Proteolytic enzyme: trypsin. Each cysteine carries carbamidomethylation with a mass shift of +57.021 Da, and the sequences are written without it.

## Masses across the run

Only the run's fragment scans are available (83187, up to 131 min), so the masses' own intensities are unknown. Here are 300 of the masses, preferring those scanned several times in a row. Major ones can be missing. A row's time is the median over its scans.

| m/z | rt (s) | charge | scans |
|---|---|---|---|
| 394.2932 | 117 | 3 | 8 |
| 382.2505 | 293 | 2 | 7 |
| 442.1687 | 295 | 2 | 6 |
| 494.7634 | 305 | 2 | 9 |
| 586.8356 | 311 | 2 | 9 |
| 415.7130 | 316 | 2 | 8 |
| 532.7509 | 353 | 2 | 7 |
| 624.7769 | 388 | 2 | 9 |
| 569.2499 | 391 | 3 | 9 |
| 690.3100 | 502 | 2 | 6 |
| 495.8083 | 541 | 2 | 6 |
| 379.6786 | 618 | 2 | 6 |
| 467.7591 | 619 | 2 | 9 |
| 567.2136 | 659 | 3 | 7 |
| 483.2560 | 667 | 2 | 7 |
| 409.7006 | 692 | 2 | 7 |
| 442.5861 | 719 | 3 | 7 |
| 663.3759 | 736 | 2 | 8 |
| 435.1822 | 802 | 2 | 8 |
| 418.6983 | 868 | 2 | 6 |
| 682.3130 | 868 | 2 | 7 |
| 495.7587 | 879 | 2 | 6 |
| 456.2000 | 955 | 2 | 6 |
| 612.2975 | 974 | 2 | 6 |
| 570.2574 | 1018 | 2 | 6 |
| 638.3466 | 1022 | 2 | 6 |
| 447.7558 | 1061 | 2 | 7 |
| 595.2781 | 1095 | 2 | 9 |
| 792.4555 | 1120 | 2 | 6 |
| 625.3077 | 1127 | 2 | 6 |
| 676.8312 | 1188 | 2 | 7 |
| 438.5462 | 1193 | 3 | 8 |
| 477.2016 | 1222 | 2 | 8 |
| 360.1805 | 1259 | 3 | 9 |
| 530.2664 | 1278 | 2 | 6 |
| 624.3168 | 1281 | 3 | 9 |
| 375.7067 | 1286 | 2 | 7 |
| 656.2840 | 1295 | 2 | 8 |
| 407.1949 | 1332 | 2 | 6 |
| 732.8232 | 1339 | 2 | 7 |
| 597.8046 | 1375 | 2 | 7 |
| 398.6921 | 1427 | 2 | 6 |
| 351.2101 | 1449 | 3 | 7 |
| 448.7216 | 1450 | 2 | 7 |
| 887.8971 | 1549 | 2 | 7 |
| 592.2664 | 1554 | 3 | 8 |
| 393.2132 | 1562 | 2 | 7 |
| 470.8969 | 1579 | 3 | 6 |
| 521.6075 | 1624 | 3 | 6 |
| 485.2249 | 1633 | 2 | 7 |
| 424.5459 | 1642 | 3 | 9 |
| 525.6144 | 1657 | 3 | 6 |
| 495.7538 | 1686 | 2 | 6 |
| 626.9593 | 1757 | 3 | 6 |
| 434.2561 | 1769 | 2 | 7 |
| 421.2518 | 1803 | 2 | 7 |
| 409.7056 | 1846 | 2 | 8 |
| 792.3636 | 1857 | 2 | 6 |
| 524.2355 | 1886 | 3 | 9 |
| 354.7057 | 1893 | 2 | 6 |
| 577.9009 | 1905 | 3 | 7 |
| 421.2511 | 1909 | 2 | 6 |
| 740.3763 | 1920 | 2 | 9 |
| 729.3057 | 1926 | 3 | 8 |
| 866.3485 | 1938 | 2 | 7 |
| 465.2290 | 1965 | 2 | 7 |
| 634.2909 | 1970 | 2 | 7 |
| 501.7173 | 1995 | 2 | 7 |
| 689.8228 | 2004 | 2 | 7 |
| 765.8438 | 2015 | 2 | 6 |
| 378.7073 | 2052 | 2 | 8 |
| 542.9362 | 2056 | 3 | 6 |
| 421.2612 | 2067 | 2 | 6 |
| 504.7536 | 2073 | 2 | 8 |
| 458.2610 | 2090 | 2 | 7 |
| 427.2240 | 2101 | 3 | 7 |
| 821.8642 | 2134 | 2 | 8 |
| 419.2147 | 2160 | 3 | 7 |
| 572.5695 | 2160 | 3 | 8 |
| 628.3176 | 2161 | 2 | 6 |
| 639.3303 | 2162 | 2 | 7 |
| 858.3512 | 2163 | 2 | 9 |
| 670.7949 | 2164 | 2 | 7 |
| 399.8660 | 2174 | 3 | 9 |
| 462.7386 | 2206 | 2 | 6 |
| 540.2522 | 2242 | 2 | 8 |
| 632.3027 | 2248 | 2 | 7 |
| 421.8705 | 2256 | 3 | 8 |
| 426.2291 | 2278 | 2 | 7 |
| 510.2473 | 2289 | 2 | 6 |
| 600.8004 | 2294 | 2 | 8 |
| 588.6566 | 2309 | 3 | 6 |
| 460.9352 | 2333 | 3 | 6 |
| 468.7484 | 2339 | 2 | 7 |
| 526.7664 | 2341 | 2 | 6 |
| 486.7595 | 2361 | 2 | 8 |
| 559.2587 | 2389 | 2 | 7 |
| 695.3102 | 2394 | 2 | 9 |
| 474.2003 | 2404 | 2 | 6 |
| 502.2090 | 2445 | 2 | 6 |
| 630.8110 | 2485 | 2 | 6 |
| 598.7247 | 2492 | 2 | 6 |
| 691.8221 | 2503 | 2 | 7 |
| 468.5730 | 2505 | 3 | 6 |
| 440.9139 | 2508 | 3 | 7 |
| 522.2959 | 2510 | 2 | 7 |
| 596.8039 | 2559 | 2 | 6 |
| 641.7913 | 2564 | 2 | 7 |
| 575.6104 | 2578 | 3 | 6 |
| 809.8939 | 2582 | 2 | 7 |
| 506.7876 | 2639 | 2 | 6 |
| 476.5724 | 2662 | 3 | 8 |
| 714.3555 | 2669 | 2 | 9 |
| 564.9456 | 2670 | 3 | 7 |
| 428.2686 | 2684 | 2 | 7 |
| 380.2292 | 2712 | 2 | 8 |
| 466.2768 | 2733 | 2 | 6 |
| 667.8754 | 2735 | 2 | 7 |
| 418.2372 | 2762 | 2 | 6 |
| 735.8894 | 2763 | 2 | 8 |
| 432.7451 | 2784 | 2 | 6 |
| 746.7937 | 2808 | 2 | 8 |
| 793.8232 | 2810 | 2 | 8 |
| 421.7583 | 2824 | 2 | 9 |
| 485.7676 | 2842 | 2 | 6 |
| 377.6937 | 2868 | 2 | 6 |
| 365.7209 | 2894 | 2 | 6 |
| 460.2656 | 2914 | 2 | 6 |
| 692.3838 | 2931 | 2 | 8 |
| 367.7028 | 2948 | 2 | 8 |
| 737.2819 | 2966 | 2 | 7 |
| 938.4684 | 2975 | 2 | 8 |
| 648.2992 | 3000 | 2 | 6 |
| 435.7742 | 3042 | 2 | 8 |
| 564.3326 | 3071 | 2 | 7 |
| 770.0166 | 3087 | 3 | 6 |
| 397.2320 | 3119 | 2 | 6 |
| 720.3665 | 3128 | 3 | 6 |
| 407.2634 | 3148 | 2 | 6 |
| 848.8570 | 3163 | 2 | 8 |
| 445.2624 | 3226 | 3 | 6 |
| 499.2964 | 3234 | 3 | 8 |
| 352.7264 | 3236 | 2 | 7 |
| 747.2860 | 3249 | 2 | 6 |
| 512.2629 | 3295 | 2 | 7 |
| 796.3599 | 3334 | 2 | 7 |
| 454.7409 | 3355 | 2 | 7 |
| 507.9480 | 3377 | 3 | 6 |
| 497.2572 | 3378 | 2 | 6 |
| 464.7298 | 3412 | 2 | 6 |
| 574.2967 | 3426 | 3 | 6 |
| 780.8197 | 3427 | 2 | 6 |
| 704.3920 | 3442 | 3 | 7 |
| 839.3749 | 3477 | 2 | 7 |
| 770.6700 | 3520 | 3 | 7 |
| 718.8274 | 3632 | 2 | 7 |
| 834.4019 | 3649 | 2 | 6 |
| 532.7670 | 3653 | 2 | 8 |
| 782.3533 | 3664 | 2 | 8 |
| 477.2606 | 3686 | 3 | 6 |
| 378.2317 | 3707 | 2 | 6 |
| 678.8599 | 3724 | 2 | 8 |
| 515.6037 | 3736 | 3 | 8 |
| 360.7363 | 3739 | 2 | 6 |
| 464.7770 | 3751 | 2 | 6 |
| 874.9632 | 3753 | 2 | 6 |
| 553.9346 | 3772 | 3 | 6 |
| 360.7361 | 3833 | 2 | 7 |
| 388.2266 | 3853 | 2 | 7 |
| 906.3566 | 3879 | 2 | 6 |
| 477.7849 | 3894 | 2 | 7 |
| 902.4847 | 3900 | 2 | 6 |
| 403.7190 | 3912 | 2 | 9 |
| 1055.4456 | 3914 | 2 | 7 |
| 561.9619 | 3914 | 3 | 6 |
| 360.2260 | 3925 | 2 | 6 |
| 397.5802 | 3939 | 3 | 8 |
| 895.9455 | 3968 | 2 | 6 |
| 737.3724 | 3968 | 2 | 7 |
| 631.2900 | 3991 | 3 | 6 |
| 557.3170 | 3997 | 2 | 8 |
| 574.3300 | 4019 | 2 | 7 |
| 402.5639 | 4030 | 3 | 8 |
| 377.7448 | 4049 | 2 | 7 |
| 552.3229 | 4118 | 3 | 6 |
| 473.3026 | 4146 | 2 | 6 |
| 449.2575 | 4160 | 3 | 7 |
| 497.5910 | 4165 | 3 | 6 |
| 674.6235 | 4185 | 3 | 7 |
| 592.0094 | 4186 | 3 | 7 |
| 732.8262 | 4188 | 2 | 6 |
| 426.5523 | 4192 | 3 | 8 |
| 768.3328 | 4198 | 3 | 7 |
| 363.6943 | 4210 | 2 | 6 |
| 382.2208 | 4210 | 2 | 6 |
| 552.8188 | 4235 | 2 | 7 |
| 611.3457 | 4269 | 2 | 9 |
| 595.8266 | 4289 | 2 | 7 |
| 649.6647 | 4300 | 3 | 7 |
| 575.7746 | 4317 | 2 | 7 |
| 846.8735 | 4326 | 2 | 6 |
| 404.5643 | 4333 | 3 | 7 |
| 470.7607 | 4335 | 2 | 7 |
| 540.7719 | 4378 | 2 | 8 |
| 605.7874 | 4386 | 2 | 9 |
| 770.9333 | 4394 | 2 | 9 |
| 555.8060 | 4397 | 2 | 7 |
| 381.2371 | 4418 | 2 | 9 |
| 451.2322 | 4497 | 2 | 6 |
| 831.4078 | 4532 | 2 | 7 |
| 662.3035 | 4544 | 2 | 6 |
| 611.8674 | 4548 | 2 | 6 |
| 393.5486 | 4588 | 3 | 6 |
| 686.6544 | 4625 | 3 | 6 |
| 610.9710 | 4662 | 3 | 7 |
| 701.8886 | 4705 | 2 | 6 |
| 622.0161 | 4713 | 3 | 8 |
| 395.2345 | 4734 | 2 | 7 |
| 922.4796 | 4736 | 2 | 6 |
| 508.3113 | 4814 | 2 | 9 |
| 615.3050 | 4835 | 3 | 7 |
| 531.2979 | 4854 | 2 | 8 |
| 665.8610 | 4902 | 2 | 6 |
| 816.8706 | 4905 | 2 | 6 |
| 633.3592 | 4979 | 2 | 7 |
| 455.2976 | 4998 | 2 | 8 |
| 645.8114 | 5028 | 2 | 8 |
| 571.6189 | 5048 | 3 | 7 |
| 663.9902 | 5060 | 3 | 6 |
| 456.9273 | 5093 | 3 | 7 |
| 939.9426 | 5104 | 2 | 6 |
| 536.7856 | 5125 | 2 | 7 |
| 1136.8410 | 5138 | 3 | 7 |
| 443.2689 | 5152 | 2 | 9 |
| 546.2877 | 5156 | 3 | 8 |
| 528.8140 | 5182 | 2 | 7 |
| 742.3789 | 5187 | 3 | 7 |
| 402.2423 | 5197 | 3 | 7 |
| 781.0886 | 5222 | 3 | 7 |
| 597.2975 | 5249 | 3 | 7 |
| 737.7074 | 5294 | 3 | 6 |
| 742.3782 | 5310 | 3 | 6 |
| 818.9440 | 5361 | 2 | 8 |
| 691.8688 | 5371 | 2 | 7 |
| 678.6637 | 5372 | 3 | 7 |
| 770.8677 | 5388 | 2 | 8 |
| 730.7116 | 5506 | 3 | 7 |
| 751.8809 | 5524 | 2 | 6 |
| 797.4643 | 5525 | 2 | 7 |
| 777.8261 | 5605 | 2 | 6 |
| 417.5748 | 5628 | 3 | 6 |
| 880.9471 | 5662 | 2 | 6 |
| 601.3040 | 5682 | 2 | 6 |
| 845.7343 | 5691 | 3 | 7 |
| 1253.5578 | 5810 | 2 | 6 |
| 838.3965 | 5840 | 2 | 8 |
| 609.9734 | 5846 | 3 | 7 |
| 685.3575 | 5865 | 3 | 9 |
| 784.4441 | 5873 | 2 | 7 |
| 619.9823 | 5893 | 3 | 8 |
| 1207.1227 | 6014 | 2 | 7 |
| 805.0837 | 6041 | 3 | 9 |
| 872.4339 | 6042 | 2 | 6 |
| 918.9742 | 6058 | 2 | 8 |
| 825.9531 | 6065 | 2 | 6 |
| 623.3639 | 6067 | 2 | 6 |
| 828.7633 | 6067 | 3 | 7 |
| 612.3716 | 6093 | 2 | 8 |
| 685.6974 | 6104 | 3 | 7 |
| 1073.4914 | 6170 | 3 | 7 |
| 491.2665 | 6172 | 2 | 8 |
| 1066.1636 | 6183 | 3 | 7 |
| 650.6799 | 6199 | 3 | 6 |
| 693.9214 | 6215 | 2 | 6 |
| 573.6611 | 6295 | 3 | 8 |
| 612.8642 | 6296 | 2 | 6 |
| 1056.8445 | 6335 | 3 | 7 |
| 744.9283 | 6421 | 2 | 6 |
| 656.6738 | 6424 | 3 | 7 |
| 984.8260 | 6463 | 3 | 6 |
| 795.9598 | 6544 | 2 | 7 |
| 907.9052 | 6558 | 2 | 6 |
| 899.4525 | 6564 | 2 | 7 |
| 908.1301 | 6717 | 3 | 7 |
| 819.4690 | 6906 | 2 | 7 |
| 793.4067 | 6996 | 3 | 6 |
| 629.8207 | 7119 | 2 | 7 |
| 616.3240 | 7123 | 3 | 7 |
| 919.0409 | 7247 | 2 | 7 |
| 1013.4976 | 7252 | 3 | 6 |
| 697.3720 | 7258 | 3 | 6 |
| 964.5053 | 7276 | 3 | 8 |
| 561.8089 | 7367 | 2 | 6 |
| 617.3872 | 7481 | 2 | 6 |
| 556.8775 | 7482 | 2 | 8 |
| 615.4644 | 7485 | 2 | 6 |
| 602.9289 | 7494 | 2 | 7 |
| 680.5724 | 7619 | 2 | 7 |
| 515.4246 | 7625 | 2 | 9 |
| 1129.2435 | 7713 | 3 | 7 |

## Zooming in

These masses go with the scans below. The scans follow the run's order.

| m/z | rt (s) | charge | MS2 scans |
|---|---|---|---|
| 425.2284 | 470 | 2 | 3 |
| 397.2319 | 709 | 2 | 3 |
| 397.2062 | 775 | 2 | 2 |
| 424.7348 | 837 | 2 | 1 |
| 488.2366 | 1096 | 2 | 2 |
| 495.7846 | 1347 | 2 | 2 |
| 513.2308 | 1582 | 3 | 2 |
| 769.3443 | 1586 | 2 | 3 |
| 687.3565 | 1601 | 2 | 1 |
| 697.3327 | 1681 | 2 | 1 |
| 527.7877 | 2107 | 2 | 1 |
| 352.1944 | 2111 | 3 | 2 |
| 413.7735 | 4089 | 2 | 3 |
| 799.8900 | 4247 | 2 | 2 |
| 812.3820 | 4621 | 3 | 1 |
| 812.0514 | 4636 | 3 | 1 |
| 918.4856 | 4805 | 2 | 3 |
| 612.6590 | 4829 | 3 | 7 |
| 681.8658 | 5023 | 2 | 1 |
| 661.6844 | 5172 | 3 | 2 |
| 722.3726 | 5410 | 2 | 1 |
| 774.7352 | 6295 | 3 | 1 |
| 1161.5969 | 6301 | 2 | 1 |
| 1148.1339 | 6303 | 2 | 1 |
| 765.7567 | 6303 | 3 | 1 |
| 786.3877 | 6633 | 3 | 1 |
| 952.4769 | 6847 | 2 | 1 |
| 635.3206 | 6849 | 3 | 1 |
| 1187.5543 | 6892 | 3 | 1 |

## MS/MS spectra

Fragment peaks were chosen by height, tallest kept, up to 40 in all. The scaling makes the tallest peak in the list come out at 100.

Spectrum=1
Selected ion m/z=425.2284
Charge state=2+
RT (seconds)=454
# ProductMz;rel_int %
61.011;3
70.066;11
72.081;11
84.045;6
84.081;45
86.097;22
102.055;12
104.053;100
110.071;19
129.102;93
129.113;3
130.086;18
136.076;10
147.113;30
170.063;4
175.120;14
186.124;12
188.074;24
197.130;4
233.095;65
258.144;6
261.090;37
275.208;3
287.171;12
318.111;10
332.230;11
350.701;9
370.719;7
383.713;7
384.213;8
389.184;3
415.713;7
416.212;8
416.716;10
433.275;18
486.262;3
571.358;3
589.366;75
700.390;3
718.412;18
Top candidate: MEGVTGKK, almost certain
Explained peaks:
  72.081 V immonium
  84.045 E-H2O immonium
  84.081 K-NH3 immonium
  102.055 E immonium
  104.053 M immonium
  129.102 y1-H2O
  130.086 y1-NH3
  147.113 y1
  186.124 int GK
  233.095 a2
  258.144 int GVT
  261.090 b2
  275.208 y2
  287.171 int TGK
  318.111 b3
  332.230 y3
  350.701 y7-H2O 2+
  416.716 p-NH3 2+
  433.275 y4
  571.358 y6-H2O
  589.366 y6
  700.390 y7-H2O
  718.412 y7

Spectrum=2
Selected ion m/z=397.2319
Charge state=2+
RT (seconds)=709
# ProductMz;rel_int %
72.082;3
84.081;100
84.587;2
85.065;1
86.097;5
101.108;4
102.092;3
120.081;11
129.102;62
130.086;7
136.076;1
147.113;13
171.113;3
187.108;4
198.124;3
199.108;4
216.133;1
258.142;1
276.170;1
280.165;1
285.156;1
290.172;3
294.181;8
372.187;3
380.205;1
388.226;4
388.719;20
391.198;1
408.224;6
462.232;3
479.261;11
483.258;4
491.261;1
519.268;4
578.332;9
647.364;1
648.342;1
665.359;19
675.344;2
Top candidate: KSVANFK, almost certain
Explained peaks:
  72.082 V immonium
  84.081 K-NH3 immonium
  101.108 a1
  120.081 F immonium
  129.102 y1-H2O
  130.086 y1-NH3
  147.113 y1
  171.113 int VA
  187.108 int SV
  198.124 b2-H2O
  199.108 b2-NH3
  216.133 b2
  258.142 int SVA
  276.170 y2-H2O
  285.156 int VAN
  294.181 y2
  372.187 int SVAN
  388.226 p-H2O 2+
  388.719 p-NH3 2+
  391.198 y3-NH3
  408.224 y3
  462.232 y4-NH3
  479.261 y4
  483.258 b5-NH3
  578.332 y5
  648.342 y6-NH3
  665.359 y6

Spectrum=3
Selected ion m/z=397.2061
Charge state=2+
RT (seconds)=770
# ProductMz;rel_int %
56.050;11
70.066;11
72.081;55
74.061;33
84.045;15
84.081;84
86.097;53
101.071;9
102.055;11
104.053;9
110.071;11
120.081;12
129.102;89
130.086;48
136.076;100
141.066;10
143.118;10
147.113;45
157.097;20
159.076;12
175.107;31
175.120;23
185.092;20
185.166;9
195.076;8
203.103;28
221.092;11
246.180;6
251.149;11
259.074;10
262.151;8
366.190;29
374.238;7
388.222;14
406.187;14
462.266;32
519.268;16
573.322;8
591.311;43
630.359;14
Top candidate: TTESLSR, about even
Explained peaks:
  74.061 a1
  84.045 E-H2O immonium
  86.097 L/I immonium
  102.055 E immonium
  175.107 a2
  175.120 y1
  185.092 b2-H2O
  203.103 b2
  262.151 y2
  462.266 y4
  591.311 y5

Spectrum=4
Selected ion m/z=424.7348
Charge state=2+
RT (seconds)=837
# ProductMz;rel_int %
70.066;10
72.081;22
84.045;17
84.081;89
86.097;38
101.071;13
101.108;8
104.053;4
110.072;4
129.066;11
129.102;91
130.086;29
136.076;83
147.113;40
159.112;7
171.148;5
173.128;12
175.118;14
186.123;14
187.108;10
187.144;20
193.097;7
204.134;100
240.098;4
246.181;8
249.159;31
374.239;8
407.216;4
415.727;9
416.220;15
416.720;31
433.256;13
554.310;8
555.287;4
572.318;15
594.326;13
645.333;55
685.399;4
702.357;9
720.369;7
Top candidate: YLRPDGK, almost certain
Explained peaks:
  70.066 P immonium
  84.081 K-NH3 immonium
  86.097 L/I immonium
  101.108 K immonium
  129.102 y1-H2O
  130.086 y1-NH3
  136.076 Y immonium
  147.113 y1
  186.123 y2-H2O
  187.108 y2-NH3
  204.134 y2
  249.159 a2
  415.727 p-H2O 2+
  433.256 b3
  554.310 y5-H2O
  555.287 y5-NH3
  572.318 y5
  645.333 b5
  685.399 y6
  702.357 b6

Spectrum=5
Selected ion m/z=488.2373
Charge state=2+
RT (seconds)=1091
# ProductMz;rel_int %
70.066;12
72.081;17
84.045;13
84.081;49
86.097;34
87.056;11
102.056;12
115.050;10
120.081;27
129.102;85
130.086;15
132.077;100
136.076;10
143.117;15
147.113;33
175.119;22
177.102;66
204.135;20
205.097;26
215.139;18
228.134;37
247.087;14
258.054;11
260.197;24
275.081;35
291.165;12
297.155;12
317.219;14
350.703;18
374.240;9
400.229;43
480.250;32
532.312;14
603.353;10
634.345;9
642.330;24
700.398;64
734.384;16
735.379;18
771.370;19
Top candidate: NCPAGAISGK via the M+1 peak, highly likely
Explained peaks:
  70.066 P immonium
  84.081 K-NH3 immonium
  86.097 L/I immonium
  87.056 a1
  129.102 y1-H2O
  130.086 y1-NH3
  147.113 y1
  204.135 y2
  247.087 a2
  258.054 b2-NH3
  275.081 b2
  291.165 y3
  297.155 int PAGA
  350.703 y8 2+
  532.312 y6
  700.398 y8

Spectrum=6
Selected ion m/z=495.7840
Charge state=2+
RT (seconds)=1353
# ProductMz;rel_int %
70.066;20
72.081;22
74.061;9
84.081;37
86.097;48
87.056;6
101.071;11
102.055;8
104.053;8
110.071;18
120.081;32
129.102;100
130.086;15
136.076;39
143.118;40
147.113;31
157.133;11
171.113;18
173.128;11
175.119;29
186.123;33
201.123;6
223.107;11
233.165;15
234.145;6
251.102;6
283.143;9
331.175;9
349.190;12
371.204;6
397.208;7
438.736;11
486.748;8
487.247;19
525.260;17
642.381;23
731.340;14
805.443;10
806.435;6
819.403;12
Top candidate: KGYGIPDLK, highly likely
Explained peaks:
  70.066 P immonium
  84.081 K-NH3 immonium
  86.097 L/I immonium
  129.102 y1-H2O
  130.086 y1-NH3
  136.076 Y immonium
  147.113 y1
  186.123 b2
  331.175 b3-H2O
  349.190 b3
  642.381 y6
  805.443 y7

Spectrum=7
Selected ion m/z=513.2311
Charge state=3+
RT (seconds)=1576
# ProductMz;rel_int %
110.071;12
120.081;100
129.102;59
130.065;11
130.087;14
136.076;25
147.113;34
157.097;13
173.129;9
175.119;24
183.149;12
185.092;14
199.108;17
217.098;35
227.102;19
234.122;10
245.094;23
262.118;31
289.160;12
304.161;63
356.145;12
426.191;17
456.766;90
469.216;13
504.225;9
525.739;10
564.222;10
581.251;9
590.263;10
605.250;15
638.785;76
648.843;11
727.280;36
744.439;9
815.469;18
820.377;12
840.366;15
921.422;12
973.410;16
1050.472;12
Top candidate: FNPEETSKDADER, almost certain
Explained peaks:
  120.081 F immonium
  175.119 y1
  199.108 int PE-CO
  227.102 int PE
  234.122 a2
  245.094 b2-NH3
  262.118 b2
  304.161 y2
  356.145 int PEE
  426.191 y11 3+
  525.739 y9 2+
  581.251 y10-H2O 2+
  590.263 y10 2+
  605.250 y5
  638.785 y11 2+
  820.377 y7
  921.422 y8
  1050.472 y9

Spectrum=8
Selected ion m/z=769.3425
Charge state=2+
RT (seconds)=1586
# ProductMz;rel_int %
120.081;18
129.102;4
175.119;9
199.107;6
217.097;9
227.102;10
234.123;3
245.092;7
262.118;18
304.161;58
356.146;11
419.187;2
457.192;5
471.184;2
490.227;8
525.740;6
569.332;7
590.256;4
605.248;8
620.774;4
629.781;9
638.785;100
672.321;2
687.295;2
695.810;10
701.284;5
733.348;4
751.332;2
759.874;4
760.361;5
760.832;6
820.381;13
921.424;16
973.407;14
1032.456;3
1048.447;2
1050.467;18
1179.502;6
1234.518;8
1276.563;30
Same neutral mass as scan 7, in a different charge state and at about the same time. The peaks in common include scan 7's y2, y5, y7, y8, y9, y9 2+, y10 2+ and y11 2+.
Top candidate: FNPEETSKDADER, almost certain
Explained peaks:
  120.081 F immonium
  175.119 y1
  199.107 int PE-CO
  227.102 int PE
  234.123 a2
  245.092 b2-NH3
  262.118 b2
  304.161 y2
  356.146 int PEE
  419.187 y3
  457.192 int PEET
  471.184 b4-NH3
  490.227 y4
  525.740 y9 2+
  590.256 y10 2+
  605.248 y5
  629.781 y11-H2O 2+
  638.785 y11 2+
  672.321 int PEETSK
  687.295 y12-NH3 2+
  695.810 y12 2+
  701.284 b6-NH3
  733.348 y6
  760.832 p-NH3 2+
  820.381 y7
  921.424 y8
  1032.456 y9-H2O
  1048.447 b9
  1050.467 y9
  1179.502 y10
  1234.518 b11
  1276.563 y11

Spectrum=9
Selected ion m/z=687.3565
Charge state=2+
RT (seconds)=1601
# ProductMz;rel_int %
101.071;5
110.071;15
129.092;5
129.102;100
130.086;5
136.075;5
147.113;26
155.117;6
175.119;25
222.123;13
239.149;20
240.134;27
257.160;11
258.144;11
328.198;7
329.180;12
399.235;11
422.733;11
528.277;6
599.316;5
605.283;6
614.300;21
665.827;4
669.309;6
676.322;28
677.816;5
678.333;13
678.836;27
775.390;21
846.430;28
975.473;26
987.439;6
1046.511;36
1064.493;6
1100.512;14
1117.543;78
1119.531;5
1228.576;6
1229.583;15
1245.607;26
Top candidate: KQAAEAVAEEATR, almost certain
Explained peaks:
  101.071 Q immonium
  175.119 y1
  239.149 b2-H2O
  240.134 b2-NH3
  257.160 b2
  328.198 b3
  399.235 b4
  528.277 b5
  599.316 b6
  605.283 y5
  614.300 y12-H2O 2+
  676.322 y6
  678.836 p-NH3 2+
  775.390 y7
  846.430 y8
  975.473 y9
  1046.511 y10
  1100.512 y11-NH3
  1117.543 y11
  1228.576 y12-NH3
  1245.607 y12

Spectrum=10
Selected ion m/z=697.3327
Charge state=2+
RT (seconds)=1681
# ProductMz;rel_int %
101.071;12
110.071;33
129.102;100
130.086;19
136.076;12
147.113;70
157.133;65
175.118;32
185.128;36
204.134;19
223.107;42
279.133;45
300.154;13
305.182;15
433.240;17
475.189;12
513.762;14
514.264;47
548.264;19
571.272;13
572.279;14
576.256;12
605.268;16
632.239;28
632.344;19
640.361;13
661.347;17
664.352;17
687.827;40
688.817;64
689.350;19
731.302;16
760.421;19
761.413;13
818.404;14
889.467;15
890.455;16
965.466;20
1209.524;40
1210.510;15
Top candidate: ALDEFNKENEGK, almost certain
Explained peaks:
  129.102 y1-H2O
  130.086 y1-NH3
  147.113 y1
  157.133 a2
  185.128 b2
  204.134 y2
  300.154 b3
  576.256 b5
  605.268 y10 2+
  688.817 p-NH3 2+
  818.404 b7
  965.466 y8
  1209.524 y10

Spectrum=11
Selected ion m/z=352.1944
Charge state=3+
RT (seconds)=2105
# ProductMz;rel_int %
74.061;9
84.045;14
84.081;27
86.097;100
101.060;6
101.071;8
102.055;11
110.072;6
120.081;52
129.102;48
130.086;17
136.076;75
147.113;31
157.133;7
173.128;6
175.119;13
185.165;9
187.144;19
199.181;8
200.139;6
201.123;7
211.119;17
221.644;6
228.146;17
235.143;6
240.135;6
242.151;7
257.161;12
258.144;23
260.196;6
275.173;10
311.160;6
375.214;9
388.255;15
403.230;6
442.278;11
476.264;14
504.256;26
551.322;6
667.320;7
Top candidate: ARFEYLQK, almost certain
Explained peaks:
  74.061 y1 2+
  84.045 E-H2O immonium
  84.081 K-NH3 immonium
  86.097 L/I immonium
  101.071 Q immonium
  102.055 E immonium
  120.081 F immonium
  129.102 y1-H2O
  130.086 y1-NH3
  136.076 Y immonium
  147.113 y1
  211.119 b2-NH3
  228.146 b2
  242.151 int LQ
  257.161 y2-H2O
  258.144 y2-NH3
  275.173 y2
  375.214 b3
  388.255 y3
  476.264 a4
  504.256 b4
  551.322 y4
  667.320 b5

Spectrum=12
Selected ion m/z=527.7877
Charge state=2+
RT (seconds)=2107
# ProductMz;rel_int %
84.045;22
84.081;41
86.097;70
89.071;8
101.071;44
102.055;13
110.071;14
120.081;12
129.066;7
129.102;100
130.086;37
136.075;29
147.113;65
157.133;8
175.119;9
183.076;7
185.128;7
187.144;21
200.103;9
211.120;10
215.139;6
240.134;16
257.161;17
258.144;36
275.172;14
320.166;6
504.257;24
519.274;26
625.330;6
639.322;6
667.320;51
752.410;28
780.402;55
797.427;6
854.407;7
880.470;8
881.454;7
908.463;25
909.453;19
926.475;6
The same neutral mass as scan 11, in a different charge state and at about the same time. The peaks in common include that scan's b4, b5, y1 and y2.
Top candidate: ARFEYLQK, almost certain
Explained peaks:
  84.045 E-H2O immonium
  84.081 K-NH3 immonium
  86.097 L/I immonium
  101.071 Q immonium
  102.055 E immonium
  120.081 F immonium
  129.102 y1-H2O
  130.086 y1-NH3
  136.075 Y immonium
  147.113 y1
  211.120 b2-NH3
  257.161 y2-H2O
  258.144 y2-NH3
  275.172 y2
  504.257 b4
  519.274 p-NH3 2+
  639.322 a5
  667.320 b5
  752.410 a6
  780.402 b6
  880.470 a7
  908.463 b7

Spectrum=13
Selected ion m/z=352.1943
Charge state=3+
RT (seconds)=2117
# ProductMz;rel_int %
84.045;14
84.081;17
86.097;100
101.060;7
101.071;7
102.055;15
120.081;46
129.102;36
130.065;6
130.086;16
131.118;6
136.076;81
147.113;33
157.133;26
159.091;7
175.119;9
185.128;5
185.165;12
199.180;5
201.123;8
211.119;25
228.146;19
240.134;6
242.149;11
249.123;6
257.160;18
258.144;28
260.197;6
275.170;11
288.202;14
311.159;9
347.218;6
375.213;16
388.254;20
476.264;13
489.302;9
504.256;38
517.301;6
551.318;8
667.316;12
Same neutral mass as scan 12, at another charge and at about the same time. Recurring here: scan 12's b4, b5, y1 and y2.
Top candidate: ARFEYLQK, almost certain
Explained peaks:
  84.045 E-H2O immonium
  84.081 K-NH3 immonium
  86.097 L/I immonium
  101.071 Q immonium
  102.055 E immonium
  120.081 F immonium
  129.102 y1-H2O
  130.086 y1-NH3
  136.076 Y immonium
  147.113 y1
  211.119 b2-NH3
  228.146 b2
  242.149 int LQ
  257.160 y2-H2O
  258.144 y2-NH3
  275.170 y2
  347.218 a3
  375.213 b3
  388.254 y3
  476.264 a4
  504.256 b4
  551.318 y4
  667.316 b5

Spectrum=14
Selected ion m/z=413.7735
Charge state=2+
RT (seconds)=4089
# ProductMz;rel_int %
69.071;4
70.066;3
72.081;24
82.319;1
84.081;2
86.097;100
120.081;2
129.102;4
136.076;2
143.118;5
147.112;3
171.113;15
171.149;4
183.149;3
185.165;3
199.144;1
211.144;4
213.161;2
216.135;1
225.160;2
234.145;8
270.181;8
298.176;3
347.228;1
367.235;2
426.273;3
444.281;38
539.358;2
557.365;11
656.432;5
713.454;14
Top candidate: IGVLPLSK, almost certain
Explained peaks:
  70.066 P immonium
  72.081 V immonium
  84.081 K-NH3 immonium
  86.097 L/I immonium
  129.102 y1-H2O
  143.118 a2
  147.112 y1
  171.113 b2
  183.149 int LP-CO
  185.165 int VL-CO
  211.144 int LP
  213.161 int VL
  216.135 y2-H2O
  234.145 y2
  270.181 b3
  298.176 int PLS
  347.228 y3
  367.235 int GVLP
  426.273 y4-H2O
  444.281 y4
  539.358 y5-H2O
  557.365 y5
  656.432 y6
  713.454 y7

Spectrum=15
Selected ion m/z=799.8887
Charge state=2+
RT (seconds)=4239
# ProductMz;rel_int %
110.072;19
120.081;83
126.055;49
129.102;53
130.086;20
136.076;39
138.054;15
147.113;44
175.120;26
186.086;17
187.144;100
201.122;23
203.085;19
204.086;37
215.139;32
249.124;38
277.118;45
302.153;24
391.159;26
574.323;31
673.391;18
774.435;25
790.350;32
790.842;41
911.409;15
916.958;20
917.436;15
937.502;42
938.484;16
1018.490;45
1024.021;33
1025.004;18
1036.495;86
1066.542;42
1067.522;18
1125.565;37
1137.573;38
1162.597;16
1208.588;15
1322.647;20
Top candidate: FENAAEYTVGQEIK, almost certain
Explained peaks:
  120.081 F immonium
  129.102 y1-H2O
  130.086 y1-NH3
  136.076 Y immonium
  147.113 y1
  249.124 a2
  277.118 b2
  391.159 b3
  574.323 y5
  673.391 y6
  774.435 y7
  937.502 y8
  1066.542 y9
  1137.573 y10
  1322.647 y12

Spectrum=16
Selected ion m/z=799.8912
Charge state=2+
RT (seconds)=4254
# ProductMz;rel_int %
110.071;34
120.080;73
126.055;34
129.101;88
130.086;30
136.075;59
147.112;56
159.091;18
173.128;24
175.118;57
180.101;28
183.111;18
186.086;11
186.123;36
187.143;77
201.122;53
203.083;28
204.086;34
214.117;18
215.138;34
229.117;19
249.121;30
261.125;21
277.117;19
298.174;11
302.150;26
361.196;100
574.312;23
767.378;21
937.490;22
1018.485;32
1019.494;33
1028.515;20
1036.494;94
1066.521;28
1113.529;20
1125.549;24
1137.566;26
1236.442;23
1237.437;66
The same precursor as scan 15 and at about the same time. Shared peaks include that scan's b2, y1, y5, y8, y9 and y10.
Top candidate: FENAAEYTVGQEIK, highly likely
Explained peaks:
  120.080 F immonium
  129.101 y1-H2O
  130.086 y1-NH3
  136.075 Y immonium
  147.112 y1
  249.121 a2
  277.117 b2
  574.312 y5
  937.490 y8
  1066.521 y9
  1137.566 y10

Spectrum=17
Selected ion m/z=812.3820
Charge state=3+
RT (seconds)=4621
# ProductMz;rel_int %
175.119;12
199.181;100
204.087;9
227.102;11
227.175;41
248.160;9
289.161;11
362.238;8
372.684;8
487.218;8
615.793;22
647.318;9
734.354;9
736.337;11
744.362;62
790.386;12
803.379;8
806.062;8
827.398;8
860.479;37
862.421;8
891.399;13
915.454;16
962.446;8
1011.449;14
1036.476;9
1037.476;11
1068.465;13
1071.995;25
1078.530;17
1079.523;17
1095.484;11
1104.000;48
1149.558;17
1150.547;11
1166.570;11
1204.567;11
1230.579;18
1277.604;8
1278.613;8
Top candidate: VCKDMNLTLEPEIM[Oxidation]PAATDNR via the M+1 peak, highly likely
Explained peaks:
  175.119 y1
  289.161 y2
  372.684 y7 2+
  615.793 y11 2+
  744.362 y7
  827.398 y8-CH4SO
  891.399 y8
  962.446 b8
  1204.567 b10
  1230.579 y11

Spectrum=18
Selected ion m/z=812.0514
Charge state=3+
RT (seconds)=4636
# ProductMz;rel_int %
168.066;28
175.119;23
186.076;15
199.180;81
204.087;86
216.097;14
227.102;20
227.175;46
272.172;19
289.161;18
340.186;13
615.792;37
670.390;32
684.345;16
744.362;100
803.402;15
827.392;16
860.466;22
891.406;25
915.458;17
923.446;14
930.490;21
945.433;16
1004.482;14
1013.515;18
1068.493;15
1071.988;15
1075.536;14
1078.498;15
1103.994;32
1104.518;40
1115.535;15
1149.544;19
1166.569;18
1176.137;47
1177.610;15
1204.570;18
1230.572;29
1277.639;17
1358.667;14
Top candidate: VCKDMNLTLEPEIM[Oxidation]PAATDNR, highly likely
Explained peaks:
  175.119 y1
  289.161 y2
  340.186 int LEP
  615.792 y11 2+
  744.362 y7
  891.406 y8
  1004.482 y9
  1075.536 b9
  1204.570 b10
  1230.572 y11

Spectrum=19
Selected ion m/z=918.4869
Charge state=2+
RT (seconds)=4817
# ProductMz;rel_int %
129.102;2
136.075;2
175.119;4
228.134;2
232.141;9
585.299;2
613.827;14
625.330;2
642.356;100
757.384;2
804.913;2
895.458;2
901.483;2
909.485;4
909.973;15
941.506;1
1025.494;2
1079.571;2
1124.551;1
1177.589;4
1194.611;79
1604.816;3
Top candidate: NLGPLDREAIDPALEGR, highly likely
Explained peaks:
  175.119 y1
  228.134 b2
  232.141 y2
  613.827 y11 2+
  625.330 y6-NH3
  642.356 y6
  757.384 y7
  804.913 y15 2+
  895.458 b8
  909.485 p-H2O 2+
  909.973 p-NH3 2+
  941.506 y9
  1079.571 b10
  1177.589 b11-NH3
  1194.611 b11
  1604.816 b15

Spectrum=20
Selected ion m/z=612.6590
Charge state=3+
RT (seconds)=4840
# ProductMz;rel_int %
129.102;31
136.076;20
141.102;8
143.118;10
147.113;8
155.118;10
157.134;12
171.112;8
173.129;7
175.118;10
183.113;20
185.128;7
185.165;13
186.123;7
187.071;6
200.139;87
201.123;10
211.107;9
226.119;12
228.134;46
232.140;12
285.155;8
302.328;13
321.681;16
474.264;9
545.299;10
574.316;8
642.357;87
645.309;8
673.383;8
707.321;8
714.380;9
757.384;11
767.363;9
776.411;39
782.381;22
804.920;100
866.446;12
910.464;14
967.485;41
The same neutral mass as scan 19, at another charge and at about the same time. The peaks in common include scan 19's b2, y1, y2, y6, y7 and y15 2+.
Top candidate: NLGPLDREAIDPALEGR, almost certain
Explained peaks:
  143.118 int LG-CO
  157.134 int AI-CO
  171.112 int LG
  175.118 y1
  185.128 int AI
  187.071 int EG
  200.139 a2
  211.107 b2-NH3
  228.134 b2
  232.140 y2
  285.155 b3
  321.681 y6 2+
  474.264 y4
  545.299 y5
  642.357 y6
  757.384 y7
  776.411 y14 2+
  804.920 y15 2+

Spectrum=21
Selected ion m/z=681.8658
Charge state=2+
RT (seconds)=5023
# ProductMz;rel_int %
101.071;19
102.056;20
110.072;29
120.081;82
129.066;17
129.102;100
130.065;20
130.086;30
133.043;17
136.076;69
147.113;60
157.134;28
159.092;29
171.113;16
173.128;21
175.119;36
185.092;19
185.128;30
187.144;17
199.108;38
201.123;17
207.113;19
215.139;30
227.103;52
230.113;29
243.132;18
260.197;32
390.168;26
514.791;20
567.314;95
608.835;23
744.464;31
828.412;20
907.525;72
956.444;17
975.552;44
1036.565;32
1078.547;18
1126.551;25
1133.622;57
Top candidate: GATPEYALNSVLK, almost certain
Explained peaks:
  101.071 a2
  102.056 E immonium
  129.066 b2
  129.102 y1-H2O
  130.086 y1-NH3
  136.076 Y immonium
  147.113 y1
  157.134 int AL-CO
  171.113 int TP-CO
  185.128 int AL
  199.108 int TP
  227.103 int PE
  230.113 b3
  260.197 y2
  390.168 int PEY
  567.314 y10 2+
  608.835 y11-H2O 2+
  744.464 y7
  907.525 y8
  1036.565 y9
  1133.622 y10

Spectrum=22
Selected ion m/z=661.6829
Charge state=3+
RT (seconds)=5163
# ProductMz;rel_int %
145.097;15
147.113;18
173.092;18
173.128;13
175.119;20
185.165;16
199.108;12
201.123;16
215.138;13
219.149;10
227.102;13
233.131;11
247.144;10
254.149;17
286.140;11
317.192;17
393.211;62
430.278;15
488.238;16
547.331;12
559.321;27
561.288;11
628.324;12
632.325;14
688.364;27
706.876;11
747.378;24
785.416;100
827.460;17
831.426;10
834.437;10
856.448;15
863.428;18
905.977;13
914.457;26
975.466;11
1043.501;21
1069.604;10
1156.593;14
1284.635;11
Top candidate: ATVDALKQLEEPEEIAAR, almost certain
Explained peaks:
  145.097 a2
  173.092 b2
  173.128 int TV-CO
  175.119 y1
  199.108 int EP-CO
  201.123 int TV
  227.102 int EP
  254.149 b3-H2O
  286.140 int VDA
  317.192 y3
  393.211 y7 2+
  430.278 y4
  559.321 y5
  688.364 y6
  706.876 y12 2+
  785.416 y7
  827.460 b8
  856.448 y15 2+
  905.977 y16 2+
  914.457 y8
  1043.501 y9
  1156.593 y10
  1284.635 y11

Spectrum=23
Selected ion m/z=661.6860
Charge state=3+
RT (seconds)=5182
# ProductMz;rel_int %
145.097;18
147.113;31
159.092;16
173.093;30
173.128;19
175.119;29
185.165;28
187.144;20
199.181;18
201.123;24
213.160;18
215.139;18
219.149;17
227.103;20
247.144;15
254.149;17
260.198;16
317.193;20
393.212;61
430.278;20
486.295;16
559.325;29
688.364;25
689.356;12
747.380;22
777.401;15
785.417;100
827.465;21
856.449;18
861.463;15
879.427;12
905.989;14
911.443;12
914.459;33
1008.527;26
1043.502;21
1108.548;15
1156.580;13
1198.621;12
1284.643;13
Same precursor as scan 22 and at about the same time. Shared peaks include that scan's y7, y7 2+, y8, y9, y10, y11, y15 2+ and y16 2+.
Top candidate: ATVDALKQLEEPEEIAAR, almost certain
Explained peaks:
  145.097 a2
  173.093 b2
  173.128 int TV-CO
  175.119 y1
  201.123 int TV
  227.103 int EP
  254.149 b3-H2O
  317.193 y3
  393.212 y7 2+
  430.278 y4
  559.325 y5
  688.364 y6
  785.417 y7
  827.465 b8
  856.449 y15 2+
  905.989 y16 2+
  914.459 y8
  1043.502 y9
  1156.580 y10
  1284.643 y11

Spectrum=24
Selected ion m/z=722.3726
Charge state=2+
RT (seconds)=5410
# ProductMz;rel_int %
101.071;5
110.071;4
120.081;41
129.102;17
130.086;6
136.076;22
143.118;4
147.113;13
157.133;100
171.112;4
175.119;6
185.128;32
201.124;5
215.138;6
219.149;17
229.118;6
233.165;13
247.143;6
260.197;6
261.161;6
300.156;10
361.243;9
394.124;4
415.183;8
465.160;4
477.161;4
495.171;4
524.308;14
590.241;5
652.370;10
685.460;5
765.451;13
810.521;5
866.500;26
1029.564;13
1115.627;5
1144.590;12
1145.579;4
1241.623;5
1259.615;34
Top candidate: AIDDYTLQYTLK, almost certain
Explained peaks:
  101.071 Q immonium
  129.102 y1-H2O
  130.086 y1-NH3
  136.076 Y immonium
  147.113 y1
  157.133 a2
  185.128 b2
  201.124 int ID-CO
  215.138 int TL
  229.118 int ID
  260.197 y2
  300.156 b3
  361.243 y3
  394.124 int DDY
  415.183 b4
  495.171 int DDYT
  524.308 y4
  652.370 y5
  765.451 y6
  866.500 y7
  1029.564 y8
  1144.590 y9
  1259.615 y10

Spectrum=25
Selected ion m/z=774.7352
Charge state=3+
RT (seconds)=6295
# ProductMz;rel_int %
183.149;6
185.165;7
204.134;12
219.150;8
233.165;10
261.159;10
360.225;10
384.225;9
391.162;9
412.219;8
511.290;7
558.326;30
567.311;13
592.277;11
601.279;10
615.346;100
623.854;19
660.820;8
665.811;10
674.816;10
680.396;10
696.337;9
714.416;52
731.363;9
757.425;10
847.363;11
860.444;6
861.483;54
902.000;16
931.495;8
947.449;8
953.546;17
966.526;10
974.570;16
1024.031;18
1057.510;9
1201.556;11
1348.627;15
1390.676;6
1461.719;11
Top candidate: AGFDEGNRPIGSFLFVGPTGVGK, almost certain
Explained peaks:
  204.134 y2
  233.165 int FL-CO
  261.159 int FL
  360.225 y4
  391.162 b4
  412.219 int PTGVG
  558.326 y6
  592.277 b12-H2O 2+
  601.279 b12 2+
  615.346 y7
  665.811 b13-H2O 2+
  674.816 b13 2+
  714.416 y8
  731.363 b14 2+
  847.363 b8
  861.483 y9
  902.000 y18 2+
  966.526 y19 2+
  974.570 y10
  1024.031 y20 2+
  1057.510 b10
  1201.556 b12
  1348.627 b13
  1461.719 b14

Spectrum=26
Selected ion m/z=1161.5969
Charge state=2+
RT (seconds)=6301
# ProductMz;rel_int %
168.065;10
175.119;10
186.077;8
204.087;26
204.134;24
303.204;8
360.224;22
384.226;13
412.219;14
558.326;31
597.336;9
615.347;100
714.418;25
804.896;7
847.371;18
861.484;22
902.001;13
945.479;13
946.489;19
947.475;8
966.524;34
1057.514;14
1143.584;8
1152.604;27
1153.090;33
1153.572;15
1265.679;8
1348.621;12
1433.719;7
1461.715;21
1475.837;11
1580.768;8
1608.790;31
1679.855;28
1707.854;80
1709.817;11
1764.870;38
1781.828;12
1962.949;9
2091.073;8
Same neutral mass as scan 25, at another charge and at about the same time. The peaks in common include scan 25's y2, y4, y6, y7, y8, y9, y18 2+ and y19 2+.
Top candidate: AGFDEGNRPIGSFLFVGPTGVGK, almost certain
Explained peaks:
  204.134 y2
  303.204 y3
  360.224 y4
  412.219 int PTGVG
  558.326 y6
  597.336 y7-H2O
  615.347 y7
  714.418 y8
  804.896 b15 2+
  847.371 b8
  861.484 y9
  902.001 y18 2+
  966.524 y19 2+
  1057.514 b10
  1152.604 p-H2O 2+
  1153.090 p-NH3 2+
  1348.621 b13
  1433.719 a14
  1461.715 b14
  1475.837 y15
  1608.790 b15
  1679.855 a16
  1707.854 b16
  1764.870 b17

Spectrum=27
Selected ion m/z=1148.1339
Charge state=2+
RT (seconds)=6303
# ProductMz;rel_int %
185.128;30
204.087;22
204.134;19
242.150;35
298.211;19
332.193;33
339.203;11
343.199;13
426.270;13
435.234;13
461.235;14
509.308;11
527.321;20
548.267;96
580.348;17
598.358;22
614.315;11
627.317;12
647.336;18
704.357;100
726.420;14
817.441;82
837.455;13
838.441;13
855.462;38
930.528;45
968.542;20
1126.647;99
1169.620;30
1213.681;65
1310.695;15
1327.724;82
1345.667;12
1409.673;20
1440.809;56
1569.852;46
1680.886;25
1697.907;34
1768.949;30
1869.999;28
Top candidate: AILQTAQELNSPVILGVSEGAGK, almost certain
Explained peaks:
  185.128 b2
  204.134 y2
  242.150 int LQ
  298.211 b3
  332.193 y4
  343.199 int LQT
  426.270 b4
  461.235 y5
  509.308 b5-H2O
  527.321 b5
  548.267 y6
  580.348 b6-H2O
  598.358 b6
  647.336 y7
  704.357 y8
  726.420 b7
  817.441 y9
  837.455 b8-H2O
  855.462 b8
  930.528 y10
  968.542 b9
  1126.647 y12
  1169.620 b11
  1213.681 y13
  1310.695 y14-NH3
  1327.724 y14
  1440.809 y15
  1569.852 y16
  1680.886 y17-NH3
  1697.907 y17
  1768.949 y18
  1869.999 y19

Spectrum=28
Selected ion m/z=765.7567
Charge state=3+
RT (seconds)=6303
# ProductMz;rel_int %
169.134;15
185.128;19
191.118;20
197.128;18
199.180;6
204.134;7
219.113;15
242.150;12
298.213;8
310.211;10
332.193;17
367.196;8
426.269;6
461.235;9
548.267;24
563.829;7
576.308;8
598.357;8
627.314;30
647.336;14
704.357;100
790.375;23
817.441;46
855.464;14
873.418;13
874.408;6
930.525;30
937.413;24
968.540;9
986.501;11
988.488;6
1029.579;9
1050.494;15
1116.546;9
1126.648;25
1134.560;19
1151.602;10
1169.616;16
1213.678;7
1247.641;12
Same neutral mass as scan 27, at another charge and at about the same time. Recurring here: that scan's y5, y6, y7, y8, y9, y10, y12 and y13.
Top candidate: AILQTAQELNSPVILGVSEGAGK, almost certain
Explained peaks:
  169.134 int PV-CO
  185.128 b2
  197.128 int PV
  204.134 y2
  242.150 int LQ
  298.213 b3
  310.211 int PVI
  332.193 y4
  426.269 b4
  461.235 y5
  548.267 y6
  563.829 y12 2+
  598.357 b6
  647.336 y7
  704.357 y8
  817.441 y9
  855.464 b8
  930.525 y10
  968.540 b9
  1126.648 y12
  1151.602 b11-H2O
  1169.616 b11
  1213.678 y13
Another precursor seems to contribute: AFISIHSYSQLLM[Oxidation]YPYGYK/3 at m/z 766.38, with b2 219.113, y3 367.196, y5 627.314, y6 790.375, y7 937.413, y8 1050.494, b10 1134.560, b11 1247.641

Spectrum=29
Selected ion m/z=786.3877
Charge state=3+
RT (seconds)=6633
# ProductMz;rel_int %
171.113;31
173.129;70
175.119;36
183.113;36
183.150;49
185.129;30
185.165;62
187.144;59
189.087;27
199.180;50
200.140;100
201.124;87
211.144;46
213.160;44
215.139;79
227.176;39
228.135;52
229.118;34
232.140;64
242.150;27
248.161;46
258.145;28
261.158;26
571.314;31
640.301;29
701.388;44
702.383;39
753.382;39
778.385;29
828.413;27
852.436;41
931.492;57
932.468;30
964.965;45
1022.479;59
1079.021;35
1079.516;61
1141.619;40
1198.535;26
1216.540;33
Top candidate: VTIDGTDYDITPITQEIIDGR + a sodium ion in place of a proton (+21.982 Da) (site open), about even
Explained peaks:
  173.129 a2
  175.119 y1
  183.113 b2-H2O
  201.124 b2
  232.140 y2
  571.314 y10 2+
  702.383 y6
  828.413 y14 2+
  931.492 y8
  964.965 y17 2+
  1022.479 y18 2+
  1079.021 y19 2+
  1079.516 y19 2+ M+1
  1141.619 y10
  1198.535 b11-H2O
  1216.540 b11

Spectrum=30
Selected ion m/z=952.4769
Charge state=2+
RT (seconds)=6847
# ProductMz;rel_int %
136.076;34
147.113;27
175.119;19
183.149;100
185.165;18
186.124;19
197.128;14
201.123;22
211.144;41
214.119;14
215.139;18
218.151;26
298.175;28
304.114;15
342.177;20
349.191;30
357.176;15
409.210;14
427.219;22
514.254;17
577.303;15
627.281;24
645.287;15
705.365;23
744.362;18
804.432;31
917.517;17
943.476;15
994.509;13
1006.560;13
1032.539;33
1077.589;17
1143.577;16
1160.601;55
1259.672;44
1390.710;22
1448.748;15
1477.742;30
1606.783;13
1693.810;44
Top candidate: PISESMVQDIVQEVMAK, almost certain
Explained peaks:
  147.113 y1
  183.149 a2
  201.123 y2-NH3
  211.144 b2
  218.151 y2
  298.175 b3
  304.114 int SES
  349.191 y3
  357.176 int QDI
  409.210 b4-H2O
  427.219 b4
  514.254 b5
  577.303 y5
  627.281 b6-H2O
  645.287 b6
  705.365 y6
  744.362 b7
  804.432 y7
  917.517 y8
  943.476 p-H2O 2+
  1032.539 y9
  1143.577 y10-NH3
  1160.601 y10
  1259.672 y11
  1390.710 y12
  1477.742 y13
  1606.783 y14
  1693.810 y15

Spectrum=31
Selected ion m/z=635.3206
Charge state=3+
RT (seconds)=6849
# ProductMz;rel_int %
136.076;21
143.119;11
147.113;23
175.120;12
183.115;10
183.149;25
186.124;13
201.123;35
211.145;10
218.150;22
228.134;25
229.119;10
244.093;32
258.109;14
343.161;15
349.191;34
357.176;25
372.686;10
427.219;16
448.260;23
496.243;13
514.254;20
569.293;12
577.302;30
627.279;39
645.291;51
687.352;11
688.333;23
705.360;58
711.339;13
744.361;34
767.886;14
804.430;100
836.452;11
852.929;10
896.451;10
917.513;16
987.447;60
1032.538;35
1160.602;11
The same neutral mass as scan 30, at another charge and at about the same time. The peaks in common include scan 30's y2, y3, y5, y6, y7, y8, y9 and y10.
Top candidate: PISESMVQDIVQEVMAK, almost certain
Explained peaks:
  147.113 y1
  183.149 a2
  201.123 y2-NH3
  211.145 b2
  218.150 y2
  228.134 int VQ
  229.119 int DI
  244.093 int QD
  258.109 int QE
  343.161 int VQD
  349.191 y3
  357.176 int QDI
  427.219 b4
  448.260 y4
  496.243 b5-H2O
  514.254 b5
  577.302 y5
  627.279 b6-H2O
  645.291 b6
  687.352 y6-H2O
  688.333 y6-NH3
  705.360 y6
  744.361 b7
  804.430 y7
  917.513 y8
  987.447 b9
  1032.538 y9
  1160.602 y10

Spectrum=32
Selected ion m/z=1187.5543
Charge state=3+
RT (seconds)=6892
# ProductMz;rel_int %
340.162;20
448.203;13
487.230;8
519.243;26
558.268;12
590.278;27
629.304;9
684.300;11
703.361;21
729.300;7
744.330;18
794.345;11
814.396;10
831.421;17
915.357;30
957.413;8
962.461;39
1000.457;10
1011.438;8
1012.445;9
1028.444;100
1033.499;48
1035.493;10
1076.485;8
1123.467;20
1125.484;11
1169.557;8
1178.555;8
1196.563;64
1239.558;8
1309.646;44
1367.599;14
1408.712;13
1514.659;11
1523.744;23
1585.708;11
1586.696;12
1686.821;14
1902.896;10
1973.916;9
Top candidate: AYGDAHNGEIPNQFAADTYDVLYAMQLAADDAK via the M+2 peak, highly likely
Explained peaks:
  340.162 int PNQ
  448.203 y4
  487.230 int PNQF
  519.243 y5
  558.268 int PNQFA
  590.278 y6
  629.304 int PNQFAA
  684.300 b13 2+
  703.361 y7
  729.300 b7
  814.396 y8-NH3
  831.421 y8
  915.357 b9
  962.461 y9
  1028.444 b10
  1033.499 y10
  1178.555 y11-H2O
  1196.563 y11
  1309.646 y12
  1367.599 b13
  1408.712 y13
  1514.659 b14
  1523.744 y14
  1585.708 b15
  1686.821 y15
  1902.896 y17
  1973.916 y18

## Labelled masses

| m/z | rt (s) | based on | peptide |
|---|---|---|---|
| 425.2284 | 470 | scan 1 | MEGVTGKK |
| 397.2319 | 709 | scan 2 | KSVANFK |
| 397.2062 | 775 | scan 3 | TTESLSR (uncertain) |
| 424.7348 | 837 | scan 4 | YLRPDGK |
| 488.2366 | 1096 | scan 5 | NCPAGAISGK via the M+1 peak |
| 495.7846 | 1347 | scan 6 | KGYGIPDLK |
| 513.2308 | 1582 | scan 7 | FNPEETSKDADER |
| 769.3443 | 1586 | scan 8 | FNPEETSKDADER |
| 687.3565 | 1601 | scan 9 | KQAAEAVAEEATR |
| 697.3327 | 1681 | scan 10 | ALDEFNKENEGK |
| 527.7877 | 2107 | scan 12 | ARFEYLQK |
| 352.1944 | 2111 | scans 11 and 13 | ARFEYLQK |
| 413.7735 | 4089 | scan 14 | IGVLPLSK |
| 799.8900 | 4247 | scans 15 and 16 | FENAAEYTVGQEIK |
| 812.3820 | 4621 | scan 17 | VCKDMNLTLEPEIM[Oxidation]PAATDNR via the M+1 peak |
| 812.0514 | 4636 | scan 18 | VCKDMNLTLEPEIM[Oxidation]PAATDNR |
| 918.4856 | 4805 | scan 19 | NLGPLDREAIDPALEGR |
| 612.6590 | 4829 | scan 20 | NLGPLDREAIDPALEGR |
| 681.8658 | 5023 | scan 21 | GATPEYALNSVLK |
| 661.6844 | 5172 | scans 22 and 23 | ATVDALKQLEEPEEIAAR |
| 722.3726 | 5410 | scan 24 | AIDDYTLQYTLK |
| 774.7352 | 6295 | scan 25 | AGFDEGNRPIGSFLFVGPTGVGK |
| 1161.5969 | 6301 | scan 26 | AGFDEGNRPIGSFLFVGPTGVGK |
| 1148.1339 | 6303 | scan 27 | AILQTAQELNSPVILGVSEGAGK |
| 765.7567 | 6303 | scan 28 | AILQTAQELNSPVILGVSEGAGK |
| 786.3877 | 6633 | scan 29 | VTIDGTDYDITPITQEIIDGR + a sodium ion in place of a proton (+21.982 Da) (site open) (only a guess) |
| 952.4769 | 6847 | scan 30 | PISESMVQDIVQEVMAK |
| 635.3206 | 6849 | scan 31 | PISESMVQDIVQEVMAK |
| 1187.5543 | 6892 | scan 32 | AYGDAHNGEIPNQFAADTYDVLYAMQLAADDAK via the M+2 peak |